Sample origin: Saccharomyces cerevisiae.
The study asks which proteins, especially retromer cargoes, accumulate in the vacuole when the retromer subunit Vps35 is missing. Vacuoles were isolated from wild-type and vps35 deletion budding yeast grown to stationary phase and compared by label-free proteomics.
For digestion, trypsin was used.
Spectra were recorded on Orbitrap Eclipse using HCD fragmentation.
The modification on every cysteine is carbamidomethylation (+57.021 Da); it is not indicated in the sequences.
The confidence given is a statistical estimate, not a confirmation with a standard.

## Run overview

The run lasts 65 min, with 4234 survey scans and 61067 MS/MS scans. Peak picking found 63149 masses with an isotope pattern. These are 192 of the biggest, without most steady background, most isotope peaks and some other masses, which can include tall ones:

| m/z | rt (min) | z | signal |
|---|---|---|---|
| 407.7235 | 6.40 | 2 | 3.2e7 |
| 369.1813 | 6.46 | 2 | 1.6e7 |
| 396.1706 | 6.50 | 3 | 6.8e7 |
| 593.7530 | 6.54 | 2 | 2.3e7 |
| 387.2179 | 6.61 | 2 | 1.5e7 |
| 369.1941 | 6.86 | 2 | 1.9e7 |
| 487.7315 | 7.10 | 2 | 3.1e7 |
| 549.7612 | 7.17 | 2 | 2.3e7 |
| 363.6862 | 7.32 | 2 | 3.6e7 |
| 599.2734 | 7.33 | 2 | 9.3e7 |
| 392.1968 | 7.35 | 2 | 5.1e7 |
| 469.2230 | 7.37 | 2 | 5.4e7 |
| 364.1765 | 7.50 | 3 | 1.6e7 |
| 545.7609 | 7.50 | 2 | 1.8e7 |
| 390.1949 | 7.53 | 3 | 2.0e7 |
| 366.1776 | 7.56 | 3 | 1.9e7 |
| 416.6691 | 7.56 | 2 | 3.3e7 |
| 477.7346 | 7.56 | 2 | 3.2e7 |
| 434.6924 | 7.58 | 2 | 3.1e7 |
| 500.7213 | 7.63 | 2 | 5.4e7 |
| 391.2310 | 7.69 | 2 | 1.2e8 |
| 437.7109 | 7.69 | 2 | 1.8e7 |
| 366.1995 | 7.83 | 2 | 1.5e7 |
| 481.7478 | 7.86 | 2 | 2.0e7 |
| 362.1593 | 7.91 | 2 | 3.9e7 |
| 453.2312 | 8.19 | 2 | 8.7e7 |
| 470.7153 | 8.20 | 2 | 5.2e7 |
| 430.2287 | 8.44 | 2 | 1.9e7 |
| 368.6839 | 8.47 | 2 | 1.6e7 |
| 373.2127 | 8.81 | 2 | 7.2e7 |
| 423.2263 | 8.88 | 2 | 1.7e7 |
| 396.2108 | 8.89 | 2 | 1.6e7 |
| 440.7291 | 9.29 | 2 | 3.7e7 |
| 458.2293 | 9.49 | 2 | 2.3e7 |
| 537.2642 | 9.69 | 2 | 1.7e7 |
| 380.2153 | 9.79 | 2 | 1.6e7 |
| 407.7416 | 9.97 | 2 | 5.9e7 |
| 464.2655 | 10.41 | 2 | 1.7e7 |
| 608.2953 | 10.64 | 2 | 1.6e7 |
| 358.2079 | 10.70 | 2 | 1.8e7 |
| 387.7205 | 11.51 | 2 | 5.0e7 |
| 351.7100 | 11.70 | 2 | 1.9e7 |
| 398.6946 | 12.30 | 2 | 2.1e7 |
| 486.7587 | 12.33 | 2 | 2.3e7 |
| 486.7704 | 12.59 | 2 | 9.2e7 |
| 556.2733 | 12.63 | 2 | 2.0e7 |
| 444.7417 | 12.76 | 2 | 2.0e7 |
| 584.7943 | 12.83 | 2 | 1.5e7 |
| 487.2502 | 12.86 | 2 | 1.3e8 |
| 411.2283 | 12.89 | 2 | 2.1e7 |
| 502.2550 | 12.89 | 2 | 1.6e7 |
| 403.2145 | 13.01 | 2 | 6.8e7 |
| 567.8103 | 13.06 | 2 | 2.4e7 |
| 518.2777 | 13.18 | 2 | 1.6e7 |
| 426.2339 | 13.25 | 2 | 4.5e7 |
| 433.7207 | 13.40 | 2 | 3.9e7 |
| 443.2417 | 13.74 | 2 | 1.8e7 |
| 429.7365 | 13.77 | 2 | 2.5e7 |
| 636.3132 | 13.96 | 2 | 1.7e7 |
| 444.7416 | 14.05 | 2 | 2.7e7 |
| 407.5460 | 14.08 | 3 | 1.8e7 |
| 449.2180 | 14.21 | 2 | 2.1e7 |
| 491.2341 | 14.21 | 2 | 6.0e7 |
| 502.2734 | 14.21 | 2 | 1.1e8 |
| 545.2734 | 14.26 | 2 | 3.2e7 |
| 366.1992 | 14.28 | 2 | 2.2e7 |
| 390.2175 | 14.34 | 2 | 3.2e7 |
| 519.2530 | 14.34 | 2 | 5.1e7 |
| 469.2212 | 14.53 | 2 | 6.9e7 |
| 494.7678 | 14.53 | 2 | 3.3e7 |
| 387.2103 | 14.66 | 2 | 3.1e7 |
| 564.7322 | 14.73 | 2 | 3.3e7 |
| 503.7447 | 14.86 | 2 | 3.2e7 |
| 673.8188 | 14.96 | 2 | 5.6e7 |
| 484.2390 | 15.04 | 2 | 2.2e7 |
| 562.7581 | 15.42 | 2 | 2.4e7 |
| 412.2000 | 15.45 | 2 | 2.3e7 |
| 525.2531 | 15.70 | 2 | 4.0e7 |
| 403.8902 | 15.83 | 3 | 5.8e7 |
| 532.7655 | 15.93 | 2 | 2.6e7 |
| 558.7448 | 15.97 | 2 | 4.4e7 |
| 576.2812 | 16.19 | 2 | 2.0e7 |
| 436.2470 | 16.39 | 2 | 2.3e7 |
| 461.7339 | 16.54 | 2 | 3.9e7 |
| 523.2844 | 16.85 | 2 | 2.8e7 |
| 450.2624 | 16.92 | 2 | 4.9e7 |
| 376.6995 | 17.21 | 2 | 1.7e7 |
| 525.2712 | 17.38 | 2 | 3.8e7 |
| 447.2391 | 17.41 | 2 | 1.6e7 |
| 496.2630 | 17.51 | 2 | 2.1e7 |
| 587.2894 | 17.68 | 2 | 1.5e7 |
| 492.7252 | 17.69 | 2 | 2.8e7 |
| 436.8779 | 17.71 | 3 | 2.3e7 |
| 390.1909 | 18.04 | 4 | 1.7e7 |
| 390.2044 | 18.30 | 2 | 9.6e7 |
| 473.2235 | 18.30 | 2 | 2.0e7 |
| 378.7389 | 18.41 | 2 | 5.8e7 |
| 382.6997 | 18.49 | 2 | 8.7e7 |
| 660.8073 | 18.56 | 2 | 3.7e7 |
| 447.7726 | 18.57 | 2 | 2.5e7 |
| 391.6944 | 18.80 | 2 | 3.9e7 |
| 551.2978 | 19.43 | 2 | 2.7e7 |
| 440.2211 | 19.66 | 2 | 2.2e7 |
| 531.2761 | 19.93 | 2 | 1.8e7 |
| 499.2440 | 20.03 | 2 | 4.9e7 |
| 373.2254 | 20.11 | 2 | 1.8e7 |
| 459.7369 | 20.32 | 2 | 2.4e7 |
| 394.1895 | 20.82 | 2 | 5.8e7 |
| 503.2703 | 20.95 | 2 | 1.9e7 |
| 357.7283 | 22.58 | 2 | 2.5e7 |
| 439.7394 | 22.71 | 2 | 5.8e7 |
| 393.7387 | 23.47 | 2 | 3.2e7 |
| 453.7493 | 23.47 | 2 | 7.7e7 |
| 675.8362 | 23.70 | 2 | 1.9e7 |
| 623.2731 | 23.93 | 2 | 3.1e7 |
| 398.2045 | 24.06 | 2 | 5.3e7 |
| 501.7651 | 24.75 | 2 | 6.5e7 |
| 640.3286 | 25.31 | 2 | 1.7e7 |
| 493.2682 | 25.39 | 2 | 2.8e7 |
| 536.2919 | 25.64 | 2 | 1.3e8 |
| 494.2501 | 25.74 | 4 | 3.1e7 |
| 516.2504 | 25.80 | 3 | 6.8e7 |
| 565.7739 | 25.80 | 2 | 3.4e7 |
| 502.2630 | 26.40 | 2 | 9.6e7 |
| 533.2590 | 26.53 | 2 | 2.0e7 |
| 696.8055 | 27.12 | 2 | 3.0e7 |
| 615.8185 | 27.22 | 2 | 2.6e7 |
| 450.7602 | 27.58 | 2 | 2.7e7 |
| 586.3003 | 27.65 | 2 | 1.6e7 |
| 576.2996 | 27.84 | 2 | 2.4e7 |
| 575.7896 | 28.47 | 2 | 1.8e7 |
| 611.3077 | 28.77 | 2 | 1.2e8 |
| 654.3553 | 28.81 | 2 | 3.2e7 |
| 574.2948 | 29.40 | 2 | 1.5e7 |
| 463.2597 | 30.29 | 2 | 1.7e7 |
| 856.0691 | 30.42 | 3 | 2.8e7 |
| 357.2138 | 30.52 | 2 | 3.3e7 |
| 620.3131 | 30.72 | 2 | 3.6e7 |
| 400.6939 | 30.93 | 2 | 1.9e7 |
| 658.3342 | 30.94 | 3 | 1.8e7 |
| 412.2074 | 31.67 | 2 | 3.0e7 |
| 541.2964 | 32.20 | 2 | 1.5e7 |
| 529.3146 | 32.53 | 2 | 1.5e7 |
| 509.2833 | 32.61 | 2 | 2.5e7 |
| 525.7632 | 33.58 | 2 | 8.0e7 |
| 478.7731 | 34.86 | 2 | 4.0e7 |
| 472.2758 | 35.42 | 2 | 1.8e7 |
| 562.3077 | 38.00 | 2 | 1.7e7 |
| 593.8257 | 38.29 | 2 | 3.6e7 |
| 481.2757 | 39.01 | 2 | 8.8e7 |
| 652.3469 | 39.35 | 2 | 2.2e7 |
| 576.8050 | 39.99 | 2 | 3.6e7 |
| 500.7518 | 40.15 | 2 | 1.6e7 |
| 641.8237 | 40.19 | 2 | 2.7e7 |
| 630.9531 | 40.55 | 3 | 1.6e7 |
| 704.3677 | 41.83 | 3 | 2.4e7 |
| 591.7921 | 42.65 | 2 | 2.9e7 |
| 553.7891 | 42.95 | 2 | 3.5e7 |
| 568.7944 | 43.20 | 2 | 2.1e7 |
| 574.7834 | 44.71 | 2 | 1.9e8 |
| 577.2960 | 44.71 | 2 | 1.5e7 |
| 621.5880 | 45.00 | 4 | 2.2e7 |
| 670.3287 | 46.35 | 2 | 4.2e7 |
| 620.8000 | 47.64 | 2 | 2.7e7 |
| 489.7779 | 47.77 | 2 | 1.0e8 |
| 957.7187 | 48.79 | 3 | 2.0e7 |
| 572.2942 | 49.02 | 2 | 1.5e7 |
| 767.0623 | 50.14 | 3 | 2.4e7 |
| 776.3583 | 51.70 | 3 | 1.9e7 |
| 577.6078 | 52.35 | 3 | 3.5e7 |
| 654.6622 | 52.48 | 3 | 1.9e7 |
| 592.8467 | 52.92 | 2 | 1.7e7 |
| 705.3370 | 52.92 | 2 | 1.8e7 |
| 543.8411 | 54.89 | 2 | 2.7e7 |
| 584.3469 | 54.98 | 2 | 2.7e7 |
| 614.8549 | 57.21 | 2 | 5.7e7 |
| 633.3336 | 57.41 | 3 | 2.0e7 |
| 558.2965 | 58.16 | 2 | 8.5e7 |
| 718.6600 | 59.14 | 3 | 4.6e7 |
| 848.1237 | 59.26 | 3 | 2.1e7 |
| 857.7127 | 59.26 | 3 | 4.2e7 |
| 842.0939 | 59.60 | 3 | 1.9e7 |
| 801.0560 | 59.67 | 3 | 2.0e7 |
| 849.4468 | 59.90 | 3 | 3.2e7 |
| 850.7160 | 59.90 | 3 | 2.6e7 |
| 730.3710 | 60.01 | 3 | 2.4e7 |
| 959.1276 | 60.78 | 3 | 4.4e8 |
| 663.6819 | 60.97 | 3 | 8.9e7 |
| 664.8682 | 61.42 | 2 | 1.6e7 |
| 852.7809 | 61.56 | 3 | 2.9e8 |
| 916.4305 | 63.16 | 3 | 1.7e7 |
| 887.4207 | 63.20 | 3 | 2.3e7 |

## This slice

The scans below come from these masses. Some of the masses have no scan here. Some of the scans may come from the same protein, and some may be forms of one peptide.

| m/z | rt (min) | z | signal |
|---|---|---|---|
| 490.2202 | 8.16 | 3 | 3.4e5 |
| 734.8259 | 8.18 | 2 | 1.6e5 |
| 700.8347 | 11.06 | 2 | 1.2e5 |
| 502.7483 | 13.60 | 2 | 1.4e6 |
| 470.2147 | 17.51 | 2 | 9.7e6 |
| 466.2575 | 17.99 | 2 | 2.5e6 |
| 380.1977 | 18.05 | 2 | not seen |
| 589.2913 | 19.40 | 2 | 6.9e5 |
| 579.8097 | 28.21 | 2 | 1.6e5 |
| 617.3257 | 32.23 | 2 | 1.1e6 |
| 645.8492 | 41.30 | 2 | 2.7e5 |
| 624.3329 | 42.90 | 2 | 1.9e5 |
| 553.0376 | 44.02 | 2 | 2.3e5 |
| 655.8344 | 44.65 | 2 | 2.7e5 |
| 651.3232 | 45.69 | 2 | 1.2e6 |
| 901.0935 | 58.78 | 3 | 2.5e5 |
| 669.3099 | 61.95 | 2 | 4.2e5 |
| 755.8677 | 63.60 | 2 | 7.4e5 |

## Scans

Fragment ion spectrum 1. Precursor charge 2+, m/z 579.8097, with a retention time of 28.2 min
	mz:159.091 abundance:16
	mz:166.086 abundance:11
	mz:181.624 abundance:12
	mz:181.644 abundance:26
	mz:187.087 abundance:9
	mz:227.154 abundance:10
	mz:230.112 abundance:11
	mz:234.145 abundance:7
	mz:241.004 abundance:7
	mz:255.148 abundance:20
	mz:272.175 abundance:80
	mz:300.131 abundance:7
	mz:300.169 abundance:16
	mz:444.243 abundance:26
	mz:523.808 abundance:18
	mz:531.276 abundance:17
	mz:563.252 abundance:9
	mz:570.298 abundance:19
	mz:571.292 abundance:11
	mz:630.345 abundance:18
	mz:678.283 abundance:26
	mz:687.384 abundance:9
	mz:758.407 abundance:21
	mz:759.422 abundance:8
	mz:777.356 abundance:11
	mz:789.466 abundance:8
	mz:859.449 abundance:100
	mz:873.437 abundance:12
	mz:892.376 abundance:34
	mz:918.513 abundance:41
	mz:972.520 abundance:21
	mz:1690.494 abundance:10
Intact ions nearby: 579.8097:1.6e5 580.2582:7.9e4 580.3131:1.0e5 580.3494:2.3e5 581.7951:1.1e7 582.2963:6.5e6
Assignment: WITQVSPEAK
Estimated probability: 99%
Other candidates: none close
Source protein: Importin subunit beta-1 (KAP95, Q06142)
Ion assignments: 159.09 imm. W | 230.11 internal-TQ | 272.18 a2 | 300.17 b2 | 444.24 y4 | 531.28 y5 | 571.29 precursor-NH3++ | 630.35 y6 | 758.41 y7 | 859.45 y8 | 972.52 y9

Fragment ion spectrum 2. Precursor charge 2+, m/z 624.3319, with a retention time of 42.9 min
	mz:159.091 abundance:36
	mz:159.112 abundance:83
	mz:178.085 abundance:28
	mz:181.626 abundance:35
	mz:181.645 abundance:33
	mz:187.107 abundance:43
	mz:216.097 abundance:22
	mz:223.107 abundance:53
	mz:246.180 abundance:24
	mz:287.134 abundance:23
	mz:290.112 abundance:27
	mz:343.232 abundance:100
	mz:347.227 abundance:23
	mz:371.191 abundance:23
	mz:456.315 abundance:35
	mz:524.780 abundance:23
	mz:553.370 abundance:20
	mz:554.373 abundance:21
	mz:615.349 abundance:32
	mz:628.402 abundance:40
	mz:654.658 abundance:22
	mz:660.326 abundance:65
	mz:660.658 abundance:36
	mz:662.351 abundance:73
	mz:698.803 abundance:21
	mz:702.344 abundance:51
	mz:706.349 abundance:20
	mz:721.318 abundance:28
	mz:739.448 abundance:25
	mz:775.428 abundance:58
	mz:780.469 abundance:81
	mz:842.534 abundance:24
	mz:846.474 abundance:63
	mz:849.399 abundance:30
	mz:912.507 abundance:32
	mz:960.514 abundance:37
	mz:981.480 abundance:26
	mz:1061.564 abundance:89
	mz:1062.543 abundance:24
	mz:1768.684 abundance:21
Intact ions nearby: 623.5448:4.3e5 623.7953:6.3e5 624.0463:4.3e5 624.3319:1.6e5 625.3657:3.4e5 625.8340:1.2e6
Assignment: SVTNAIWEISK
Estimated probability: 99%
Other candidates: none close
Source protein: Phosphoglucomutase 2 (PGM2, P37012)
Ion assignments: 159.09 imm. W | 159.11 a2 | 187.11 b2 | 287.13 internal-TNA | 347.23 y3 | 662.35 y5 | 775.43 y6 | 846.47 y7 | 960.51 y8 | 1061.56 y9

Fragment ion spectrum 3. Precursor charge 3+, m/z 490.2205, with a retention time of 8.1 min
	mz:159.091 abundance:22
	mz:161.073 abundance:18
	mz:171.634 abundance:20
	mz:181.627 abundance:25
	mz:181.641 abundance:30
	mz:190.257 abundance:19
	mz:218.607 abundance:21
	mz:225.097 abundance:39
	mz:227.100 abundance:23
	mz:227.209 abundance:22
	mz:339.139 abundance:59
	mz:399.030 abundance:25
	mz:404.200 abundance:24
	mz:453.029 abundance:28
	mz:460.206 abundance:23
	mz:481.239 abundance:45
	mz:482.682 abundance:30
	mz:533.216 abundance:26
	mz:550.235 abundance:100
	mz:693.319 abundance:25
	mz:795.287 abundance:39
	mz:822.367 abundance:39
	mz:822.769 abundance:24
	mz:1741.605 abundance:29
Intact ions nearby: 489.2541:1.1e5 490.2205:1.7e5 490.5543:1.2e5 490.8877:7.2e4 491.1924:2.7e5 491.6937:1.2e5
Assignment: SHNPGGPENDM(ox)GIK
Estimated probability: 90%
Other candidates: none close
Source protein: Phosphoglucomutase 2 (PGM2, P37012)
Ion assignments: 225.10 b2 | 227.10 internal-PE | 339.14 b3 | 460.21 y8++ | 550.24 b6 | 693.32 y6 | 822.37 y7

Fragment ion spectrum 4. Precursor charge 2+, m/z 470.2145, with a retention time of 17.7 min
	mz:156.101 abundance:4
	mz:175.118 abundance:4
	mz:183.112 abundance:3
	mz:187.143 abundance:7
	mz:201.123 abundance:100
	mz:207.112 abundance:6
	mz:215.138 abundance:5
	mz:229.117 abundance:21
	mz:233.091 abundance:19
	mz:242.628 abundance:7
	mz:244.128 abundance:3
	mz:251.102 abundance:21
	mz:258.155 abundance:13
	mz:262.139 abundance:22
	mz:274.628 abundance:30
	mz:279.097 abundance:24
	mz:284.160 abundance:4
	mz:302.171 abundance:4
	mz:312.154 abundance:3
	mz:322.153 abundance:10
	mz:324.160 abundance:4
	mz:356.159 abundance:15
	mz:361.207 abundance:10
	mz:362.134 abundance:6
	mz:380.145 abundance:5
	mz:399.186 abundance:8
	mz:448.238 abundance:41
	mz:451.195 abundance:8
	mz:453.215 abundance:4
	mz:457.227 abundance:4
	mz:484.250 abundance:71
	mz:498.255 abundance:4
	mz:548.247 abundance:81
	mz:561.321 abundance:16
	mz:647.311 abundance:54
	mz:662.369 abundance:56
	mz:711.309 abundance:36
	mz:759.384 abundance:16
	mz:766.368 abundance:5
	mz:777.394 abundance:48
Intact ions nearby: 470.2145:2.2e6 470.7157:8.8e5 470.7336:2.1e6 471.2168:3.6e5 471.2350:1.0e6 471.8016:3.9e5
Assignment: DIYPEM(ox)R
Estimated probability: 99%
Other candidates: none close
Source protein: Dipeptidyl aminopeptidase B (DAP2, P18962)
Ion assignments: 175.12 y1 | 201.12 a2 | 229.12 b2 | 242.63 y4-CH4SO++ | 258.16 y2-CH4SO | 274.63 y4++ | 322.15 y2 | 324.16 y5-CH4SO++ | 356.16 y5++ | 451.20 y3 | 484.25 y4-CH4SO | 548.25 y4 | 647.31 y5-CH4SO | 711.31 y5

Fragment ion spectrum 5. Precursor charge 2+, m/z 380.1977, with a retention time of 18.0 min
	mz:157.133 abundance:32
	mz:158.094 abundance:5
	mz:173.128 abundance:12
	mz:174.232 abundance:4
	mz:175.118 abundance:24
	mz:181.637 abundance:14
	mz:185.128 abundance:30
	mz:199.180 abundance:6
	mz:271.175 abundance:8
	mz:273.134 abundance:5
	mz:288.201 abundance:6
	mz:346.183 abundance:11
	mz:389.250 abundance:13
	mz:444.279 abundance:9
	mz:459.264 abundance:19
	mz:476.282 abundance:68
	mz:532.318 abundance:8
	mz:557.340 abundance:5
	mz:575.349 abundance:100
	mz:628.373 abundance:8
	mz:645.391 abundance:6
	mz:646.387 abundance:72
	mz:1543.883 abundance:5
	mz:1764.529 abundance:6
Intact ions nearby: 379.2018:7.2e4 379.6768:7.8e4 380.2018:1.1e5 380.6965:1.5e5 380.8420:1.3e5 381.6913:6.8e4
Assignment: HYGGGLR
Estimated probability: 65%
Other candidates: none close
Source protein: Prolyl 3,4-dihydroxylase TPA1 (TPA1, P40032), if the peptide is right
Ion assignments: 158.09 y1-NH3 | 175.12 y1 | 271.18 y2-NH3 | 273.13 a2 | 288.20 y2 | 459.26 y5

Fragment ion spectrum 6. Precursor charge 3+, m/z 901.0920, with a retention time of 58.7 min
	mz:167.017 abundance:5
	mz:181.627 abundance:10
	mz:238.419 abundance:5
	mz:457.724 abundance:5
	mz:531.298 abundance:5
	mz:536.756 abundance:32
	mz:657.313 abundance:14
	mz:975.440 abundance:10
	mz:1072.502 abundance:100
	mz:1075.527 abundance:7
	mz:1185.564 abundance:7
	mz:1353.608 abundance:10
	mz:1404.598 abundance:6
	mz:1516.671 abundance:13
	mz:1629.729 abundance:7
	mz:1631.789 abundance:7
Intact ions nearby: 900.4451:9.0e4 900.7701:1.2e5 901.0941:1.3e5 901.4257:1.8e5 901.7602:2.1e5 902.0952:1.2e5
Assignment: GWYHIPQVGEEGYIPGEEEAWVR
Estimated probability: 90%
Other candidates: none close
Source protein: Prolyl 3,4-dihydroxylase TPA1 (TPA1, P40032)
Ion assignments: 531.30 y4 | 536.76 y9++ | 657.31 b5 | 975.44 y8 | 1072.50 y9 | 1185.56 y10 | 1353.61 b12 | 1516.67 b13 | 1629.73 b14

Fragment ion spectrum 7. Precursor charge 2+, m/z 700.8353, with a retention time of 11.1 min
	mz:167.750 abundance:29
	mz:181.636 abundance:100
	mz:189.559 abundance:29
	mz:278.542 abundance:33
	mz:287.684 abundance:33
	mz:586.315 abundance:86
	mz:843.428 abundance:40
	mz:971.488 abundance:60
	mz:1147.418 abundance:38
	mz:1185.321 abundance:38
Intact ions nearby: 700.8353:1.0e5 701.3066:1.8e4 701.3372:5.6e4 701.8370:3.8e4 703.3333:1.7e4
Assignment: VDNTGAEQPENVK
Estimated probability: 85%
Other candidates: none close
Source protein: Importin subunit beta-1 (KAP95, Q06142)
Ion assignments: 586.32 y5 | 843.43 y7 | 971.49 y9

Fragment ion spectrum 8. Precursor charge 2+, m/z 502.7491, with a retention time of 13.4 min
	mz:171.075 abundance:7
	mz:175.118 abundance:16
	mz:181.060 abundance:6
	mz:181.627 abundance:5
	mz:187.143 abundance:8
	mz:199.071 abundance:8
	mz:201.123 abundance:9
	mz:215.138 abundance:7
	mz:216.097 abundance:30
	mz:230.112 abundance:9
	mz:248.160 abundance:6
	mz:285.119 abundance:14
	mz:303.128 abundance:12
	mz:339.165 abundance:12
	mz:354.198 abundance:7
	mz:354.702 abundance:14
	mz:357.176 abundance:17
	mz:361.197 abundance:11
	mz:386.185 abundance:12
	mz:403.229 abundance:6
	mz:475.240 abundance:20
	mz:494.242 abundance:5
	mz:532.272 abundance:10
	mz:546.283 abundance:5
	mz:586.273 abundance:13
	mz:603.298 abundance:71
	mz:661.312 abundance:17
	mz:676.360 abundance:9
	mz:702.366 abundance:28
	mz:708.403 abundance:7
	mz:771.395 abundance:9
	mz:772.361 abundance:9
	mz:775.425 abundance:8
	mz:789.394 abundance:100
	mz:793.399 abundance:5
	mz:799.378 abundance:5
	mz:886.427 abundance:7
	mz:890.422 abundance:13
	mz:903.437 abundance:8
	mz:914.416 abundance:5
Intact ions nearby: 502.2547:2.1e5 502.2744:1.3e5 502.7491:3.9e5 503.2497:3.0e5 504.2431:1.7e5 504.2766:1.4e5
Assignment: TNSVQNWR
Estimated probability: 99%
Other candidates: none close
Source protein: Dipeptidyl aminopeptidase B (DAP2, P18962)
Ion assignments: 175.12 y1 | 199.07 b2-NH3 | 216.10 b2 | 285.12 b3-H2O | 303.13 b3 | 361.20 y2 | 475.24 y3 | 586.27 y4-NH3 | 603.30 y4 | 702.37 y5 | 771.40 y6-H2O | 772.36 y6-NH3 | 789.39 y6 | 903.44 y7
Likely interfering peptide: LTQEEIDR [z=2] - 215.14 b2 | 403.23 y3 | 532.27 y4 | 661.31 y5 | 890.42 y7

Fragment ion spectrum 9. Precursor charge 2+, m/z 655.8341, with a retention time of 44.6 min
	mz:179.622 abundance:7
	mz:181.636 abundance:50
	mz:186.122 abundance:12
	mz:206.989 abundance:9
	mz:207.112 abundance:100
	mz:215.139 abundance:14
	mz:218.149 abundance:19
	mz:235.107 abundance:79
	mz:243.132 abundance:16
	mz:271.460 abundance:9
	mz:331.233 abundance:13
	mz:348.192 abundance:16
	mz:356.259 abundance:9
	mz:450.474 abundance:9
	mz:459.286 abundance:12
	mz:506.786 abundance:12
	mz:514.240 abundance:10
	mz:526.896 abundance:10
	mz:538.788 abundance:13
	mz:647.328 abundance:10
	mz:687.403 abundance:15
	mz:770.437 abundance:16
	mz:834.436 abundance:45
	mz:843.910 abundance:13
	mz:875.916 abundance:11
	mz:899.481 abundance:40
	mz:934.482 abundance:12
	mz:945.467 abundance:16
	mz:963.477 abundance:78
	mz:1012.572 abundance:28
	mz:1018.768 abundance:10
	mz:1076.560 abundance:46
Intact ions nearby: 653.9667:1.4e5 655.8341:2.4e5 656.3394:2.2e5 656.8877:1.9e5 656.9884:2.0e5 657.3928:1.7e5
Assignment: SFIEM(ox)DLQLAK
Estimated probability: 99%
Other candidates: none close
Source protein: NADPH-dependent aldose reductase GRE3 (GRE3, P38715)
Ion assignments: 207.11 a2 | 215.14 internal-IE-CO | 218.15 y2 | 235.11 b2 | 243.13 internal-IE | 331.23 y3 | 348.19 b3 | 459.29 y4 | 506.79 y9-CH4SO++ | 538.79 y9++ | 647.33 precursor-NH3++ | 687.40 y6 | 770.44 y7-CH4SO | 834.44 y7 | 899.48 y8-CH4SO | 945.47 y8-H2O | 963.48 y8 | 1076.56 y9

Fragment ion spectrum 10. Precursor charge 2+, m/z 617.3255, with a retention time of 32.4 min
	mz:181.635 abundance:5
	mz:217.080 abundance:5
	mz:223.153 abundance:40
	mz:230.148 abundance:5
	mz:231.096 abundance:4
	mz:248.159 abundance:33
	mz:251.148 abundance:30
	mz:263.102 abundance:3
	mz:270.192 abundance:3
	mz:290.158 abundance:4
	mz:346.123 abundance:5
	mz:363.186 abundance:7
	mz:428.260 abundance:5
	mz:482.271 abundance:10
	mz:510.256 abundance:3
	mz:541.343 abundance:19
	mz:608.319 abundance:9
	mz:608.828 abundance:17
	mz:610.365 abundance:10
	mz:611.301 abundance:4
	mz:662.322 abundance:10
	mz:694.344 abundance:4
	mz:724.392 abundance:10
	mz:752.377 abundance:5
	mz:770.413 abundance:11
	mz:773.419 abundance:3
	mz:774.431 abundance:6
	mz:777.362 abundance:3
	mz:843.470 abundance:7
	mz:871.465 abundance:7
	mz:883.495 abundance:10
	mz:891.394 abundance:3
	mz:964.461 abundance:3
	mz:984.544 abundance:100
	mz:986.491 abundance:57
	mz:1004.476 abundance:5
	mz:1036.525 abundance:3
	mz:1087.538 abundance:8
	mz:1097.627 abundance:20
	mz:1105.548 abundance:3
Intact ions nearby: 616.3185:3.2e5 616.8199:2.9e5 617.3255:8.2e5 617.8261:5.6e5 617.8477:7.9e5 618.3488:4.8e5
Assignment: RIPDELFDTK
Estimated probability: 99%
Other candidates: none close
Source protein: Dipeptidyl aminopeptidase B (DAP2, P18962)
Ion assignments: 230.15 y2-H2O | 248.16 y2 | 270.19 b2 | 363.19 y3 | 482.27 b4 | 510.26 y4 | 608.32 precursor-H2O++ | 724.39 b6 | 752.38 y6 | 843.47 a7 | 871.47 b7 | 964.46 y8 | 986.49 b8 | 1087.54 b9

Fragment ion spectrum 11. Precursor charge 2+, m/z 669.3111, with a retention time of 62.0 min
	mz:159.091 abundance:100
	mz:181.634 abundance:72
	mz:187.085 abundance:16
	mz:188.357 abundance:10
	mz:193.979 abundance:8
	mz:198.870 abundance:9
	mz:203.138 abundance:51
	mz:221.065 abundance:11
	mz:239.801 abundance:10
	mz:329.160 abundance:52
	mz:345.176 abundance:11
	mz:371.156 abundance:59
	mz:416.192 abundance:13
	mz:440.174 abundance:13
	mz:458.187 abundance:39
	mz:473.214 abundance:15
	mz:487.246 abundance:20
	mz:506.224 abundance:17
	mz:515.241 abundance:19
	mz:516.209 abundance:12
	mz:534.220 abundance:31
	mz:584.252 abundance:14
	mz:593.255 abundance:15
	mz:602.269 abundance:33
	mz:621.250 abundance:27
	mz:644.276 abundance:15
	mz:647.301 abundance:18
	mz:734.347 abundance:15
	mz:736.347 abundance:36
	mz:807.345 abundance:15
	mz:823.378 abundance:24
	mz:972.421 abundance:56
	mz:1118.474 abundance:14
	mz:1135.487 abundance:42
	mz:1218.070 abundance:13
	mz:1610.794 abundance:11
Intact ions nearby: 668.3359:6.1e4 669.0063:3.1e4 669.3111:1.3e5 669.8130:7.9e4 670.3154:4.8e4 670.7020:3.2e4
Assignment: AAWWSPTGDYLA
Estimated probability: 90%
Other candidates: none close
Source protein: Dipeptidyl aminopeptidase B (DAP2, P18962)
Ion assignments: 159.09 imm. W | 203.14 y2 | 329.16 b3 | 371.16 internal-PTGD | 487.25 a4 | 515.24 b4 | 534.22 internal-PTGDY | 584.25 b5-H2O | 602.27 b5 | 647.30 internal-PTGDYL | 736.35 y7 | 823.38 y8 | 972.42 b9 | 1135.49 b10

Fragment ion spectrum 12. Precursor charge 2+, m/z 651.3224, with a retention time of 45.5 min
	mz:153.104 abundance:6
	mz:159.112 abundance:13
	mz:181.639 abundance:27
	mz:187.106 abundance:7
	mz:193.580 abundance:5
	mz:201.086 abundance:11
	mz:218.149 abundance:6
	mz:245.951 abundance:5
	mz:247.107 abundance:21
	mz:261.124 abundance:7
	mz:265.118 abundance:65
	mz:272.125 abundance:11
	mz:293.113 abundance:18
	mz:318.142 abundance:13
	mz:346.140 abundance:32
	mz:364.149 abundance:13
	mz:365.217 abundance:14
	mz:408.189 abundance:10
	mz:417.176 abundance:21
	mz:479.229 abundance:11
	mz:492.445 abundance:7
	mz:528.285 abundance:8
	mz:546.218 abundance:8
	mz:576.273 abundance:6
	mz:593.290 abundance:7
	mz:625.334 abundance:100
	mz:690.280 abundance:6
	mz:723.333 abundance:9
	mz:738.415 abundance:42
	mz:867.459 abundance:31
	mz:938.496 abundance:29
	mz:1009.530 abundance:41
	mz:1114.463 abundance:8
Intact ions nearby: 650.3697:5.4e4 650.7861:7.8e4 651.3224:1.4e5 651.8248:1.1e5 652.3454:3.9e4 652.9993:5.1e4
Assignment: EYAAEIPYFAK
Estimated probability: 99%
Other candidates: none close
Source protein: Phosphoglucomutase 2 (PGM2, P37012)
Ion assignments: 201.09 internal-AE | 218.15 y2 | 261.12 internal-PY | 265.12 a2 | 272.13 internal-AAE | 293.11 b2 | 346.14 b3-H2O | 364.15 b3 | 365.22 y3 | 408.19 internal-PYF | 417.18 b4-H2O | 479.23 internal-PYFA | 528.29 y4 | 546.22 b5-H2O | 625.33 y5 | 738.42 y6 | 867.46 y7 | 938.50 y8 | 1009.53 y9

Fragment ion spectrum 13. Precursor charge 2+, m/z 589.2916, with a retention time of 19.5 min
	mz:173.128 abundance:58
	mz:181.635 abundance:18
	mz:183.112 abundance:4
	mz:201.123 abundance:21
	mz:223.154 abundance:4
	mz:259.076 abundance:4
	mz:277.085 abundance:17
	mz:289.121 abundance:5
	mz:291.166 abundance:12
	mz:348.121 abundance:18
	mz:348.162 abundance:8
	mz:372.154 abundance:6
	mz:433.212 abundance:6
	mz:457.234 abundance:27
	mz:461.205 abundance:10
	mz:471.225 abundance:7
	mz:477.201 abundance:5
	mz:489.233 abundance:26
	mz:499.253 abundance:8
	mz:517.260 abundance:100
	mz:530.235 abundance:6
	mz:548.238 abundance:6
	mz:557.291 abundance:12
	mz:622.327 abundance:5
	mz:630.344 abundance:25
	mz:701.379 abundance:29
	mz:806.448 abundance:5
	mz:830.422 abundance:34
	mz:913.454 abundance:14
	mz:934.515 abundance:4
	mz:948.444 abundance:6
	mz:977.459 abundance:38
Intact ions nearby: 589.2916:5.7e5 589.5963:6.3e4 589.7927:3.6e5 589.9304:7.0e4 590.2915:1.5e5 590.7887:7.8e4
Assignment: SIM(ox)EAIPEGSK
Estimated probability: 99%
Other candidates: none close
Source protein: Phosphoglucomutase 2 (PGM2, P37012)
Ion assignments: 173.13 a2 | 183.11 b2-H2O | 201.12 b2 | 259.08 internal-M(ox)E-H2O | 277.09 internal-M(ox)E | 291.17 y3 | 348.12 internal-M(ox)EA | 348.16 b3 | 457.23 y9-CH4SO++ | 461.21 internal-IM(ox)EA | 477.20 b4 | 489.23 y9++ | 499.25 y5-H2O | 517.26 y5 | 548.24 b5 | 557.29 precursor-CH4SO++ | 630.34 y6 | 701.38 y7 | 830.42 y8 | 913.45 y9-CH4SO | 977.46 y9

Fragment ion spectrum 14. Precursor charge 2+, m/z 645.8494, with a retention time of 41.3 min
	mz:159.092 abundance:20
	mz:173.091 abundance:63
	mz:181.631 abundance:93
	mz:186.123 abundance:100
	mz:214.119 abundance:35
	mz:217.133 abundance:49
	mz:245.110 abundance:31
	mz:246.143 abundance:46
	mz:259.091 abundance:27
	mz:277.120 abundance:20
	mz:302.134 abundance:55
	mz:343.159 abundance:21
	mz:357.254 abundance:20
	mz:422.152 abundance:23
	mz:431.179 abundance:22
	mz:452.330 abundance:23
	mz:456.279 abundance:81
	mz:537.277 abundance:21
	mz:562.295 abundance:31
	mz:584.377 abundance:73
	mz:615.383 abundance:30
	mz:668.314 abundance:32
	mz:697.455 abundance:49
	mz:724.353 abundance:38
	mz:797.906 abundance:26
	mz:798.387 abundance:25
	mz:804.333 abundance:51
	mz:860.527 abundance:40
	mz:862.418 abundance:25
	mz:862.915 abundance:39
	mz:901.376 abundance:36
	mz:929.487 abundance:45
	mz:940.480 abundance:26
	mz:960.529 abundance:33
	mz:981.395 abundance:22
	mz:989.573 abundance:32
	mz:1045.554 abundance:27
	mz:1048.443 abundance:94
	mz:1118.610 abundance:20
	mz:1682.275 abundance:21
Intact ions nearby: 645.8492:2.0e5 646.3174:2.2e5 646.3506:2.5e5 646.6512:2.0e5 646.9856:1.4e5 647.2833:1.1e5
Assignment: TAEEYLKPIIN
Estimated probability: 99%
Other candidates: none close
Source protein: Phosphoglucomutase 2 (PGM2, P37012)
Ion assignments: 173.09 b2 | 246.14 y2 | 302.13 b3 | 422.15 internal-EEY | 431.18 b4 | 456.28 y4 | 584.38 y5 | 697.46 y6 | 860.53 y7 | 989.57 y8 | 1045.55 b9 | 1118.61 y9

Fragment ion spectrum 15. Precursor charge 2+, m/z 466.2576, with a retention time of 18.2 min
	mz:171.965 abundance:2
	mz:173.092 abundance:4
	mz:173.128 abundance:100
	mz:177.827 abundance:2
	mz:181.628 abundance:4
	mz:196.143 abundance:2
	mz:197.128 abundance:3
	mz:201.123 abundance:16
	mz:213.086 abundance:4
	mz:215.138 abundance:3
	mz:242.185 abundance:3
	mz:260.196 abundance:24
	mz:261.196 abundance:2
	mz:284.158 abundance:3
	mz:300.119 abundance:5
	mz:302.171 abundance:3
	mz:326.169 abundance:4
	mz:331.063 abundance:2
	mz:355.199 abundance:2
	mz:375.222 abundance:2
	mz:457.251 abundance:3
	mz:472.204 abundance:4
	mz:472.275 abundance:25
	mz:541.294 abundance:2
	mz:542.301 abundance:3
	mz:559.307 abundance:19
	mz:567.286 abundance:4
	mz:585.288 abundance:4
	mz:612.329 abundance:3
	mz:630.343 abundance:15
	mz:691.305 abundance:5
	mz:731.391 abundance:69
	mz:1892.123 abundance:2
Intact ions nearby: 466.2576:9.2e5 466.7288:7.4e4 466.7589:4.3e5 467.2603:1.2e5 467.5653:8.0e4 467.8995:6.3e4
Assignment: SITASPDLK
Estimated probability: 99%
Other candidates: none close
Source protein: Dipeptidyl aminopeptidase B (DAP2, P18962)
Ion assignments: 173.09 internal-TA | 173.13 a2 | 197.13 internal-IT-H2O | 201.12 b2 | 213.09 internal-PD | 215.14 internal-IT | 242.19 y2-H2O | 260.20 y2 | 284.16 b3-H2O | 300.12 internal-SPD | 302.17 b3 | 326.17 internal-PDL | 355.20 b4-H2O | 375.22 y3 | 457.25 precursor-H2O++ | 472.28 y4 | 541.29 y5-H2O | 559.31 y5 | 612.33 y6-H2O | 630.34 y6 | 731.39 y7

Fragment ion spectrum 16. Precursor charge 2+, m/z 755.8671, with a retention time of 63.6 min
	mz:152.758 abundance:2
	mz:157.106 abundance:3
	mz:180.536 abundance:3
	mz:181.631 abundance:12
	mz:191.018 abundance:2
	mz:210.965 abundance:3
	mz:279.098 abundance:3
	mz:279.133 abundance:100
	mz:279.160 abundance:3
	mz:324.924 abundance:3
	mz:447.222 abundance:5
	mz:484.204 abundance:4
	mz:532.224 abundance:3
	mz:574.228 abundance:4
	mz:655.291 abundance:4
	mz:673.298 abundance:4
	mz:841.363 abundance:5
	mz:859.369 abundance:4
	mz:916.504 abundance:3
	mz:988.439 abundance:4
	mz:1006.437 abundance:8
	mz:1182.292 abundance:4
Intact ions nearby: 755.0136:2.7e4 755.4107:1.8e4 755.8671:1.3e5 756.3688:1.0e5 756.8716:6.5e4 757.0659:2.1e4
Assignment: IDESEVGEFIIPY
Estimated probability: 90%
Other candidates: none close
Source protein: Dipeptidyl aminopeptidase B (DAP2, P18962)
Ion assignments: 279.13 y2 | 447.22 internal-GEFI | 574.23 b5 | 655.29 b6-H2O | 673.30 b6 | 841.36 b8-H2O | 859.37 b8 | 988.44 b9-H2O | 1006.44 b9

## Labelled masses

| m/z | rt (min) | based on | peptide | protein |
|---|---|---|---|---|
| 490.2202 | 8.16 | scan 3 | SHNPGGPENDM(ox)GIK | PGM2 |
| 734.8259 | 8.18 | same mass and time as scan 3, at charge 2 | SHNPGGPENDM(ox)GIK | PGM2 |
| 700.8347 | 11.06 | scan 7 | VDNTGAEQPENVK | KAP95 |
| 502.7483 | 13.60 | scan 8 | TNSVQNWR | DAP2 |
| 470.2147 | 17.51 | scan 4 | DIYPEM(ox)R | DAP2 |
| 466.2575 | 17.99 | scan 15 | SITASPDLK | DAP2 |
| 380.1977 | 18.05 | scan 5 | HYGGGLR (uncertain) | TPA1, if the peptide is right |
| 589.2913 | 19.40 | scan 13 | SIM(ox)EAIPEGSK | PGM2 |
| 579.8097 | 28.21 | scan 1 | WITQVSPEAK | KAP95 |
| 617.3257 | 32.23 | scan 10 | RIPDELFDTK | DAP2 |
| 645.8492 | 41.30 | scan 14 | TAEEYLKPIIN | PGM2 |
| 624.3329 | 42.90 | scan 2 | SVTNAIWEISK | PGM2 |
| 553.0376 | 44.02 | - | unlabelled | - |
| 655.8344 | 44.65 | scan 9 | SFIEM(ox)DLQLAK | GRE3 |
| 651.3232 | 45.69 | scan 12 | EYAAEIPYFAK | PGM2 |
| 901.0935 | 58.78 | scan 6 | GWYHIPQVGEEGYIPGEEEAWVR | TPA1 |
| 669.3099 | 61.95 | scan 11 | AAWWSPTGDYLA | DAP2 |
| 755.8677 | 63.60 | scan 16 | IDESEVGEFIIPY | DAP2 |

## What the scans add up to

- Scans 1 and 7: 2 peptides of Importin subunit beta-1 (KAP95, Q06142). These scans cover residues 84-93 and 140-152 of its 861 residues.
- Scans 2, 3, 12, 13 and 14: 5 peptides of Phosphoglucomutase 2 (PGM2, P37012). These scans cover residues 43-53, 119-132, 144-154, 317-327 and 538-548 of its 569 residues.
- Scans 4, 8, 10, 11, 15 and 16: 6 peptides of Dipeptidyl aminopeptidase B (DAP2, P18962). These scans cover residues 10-19, 144-152, 158-165, 250-261, 265-277 and 284-290 of its 818 residues.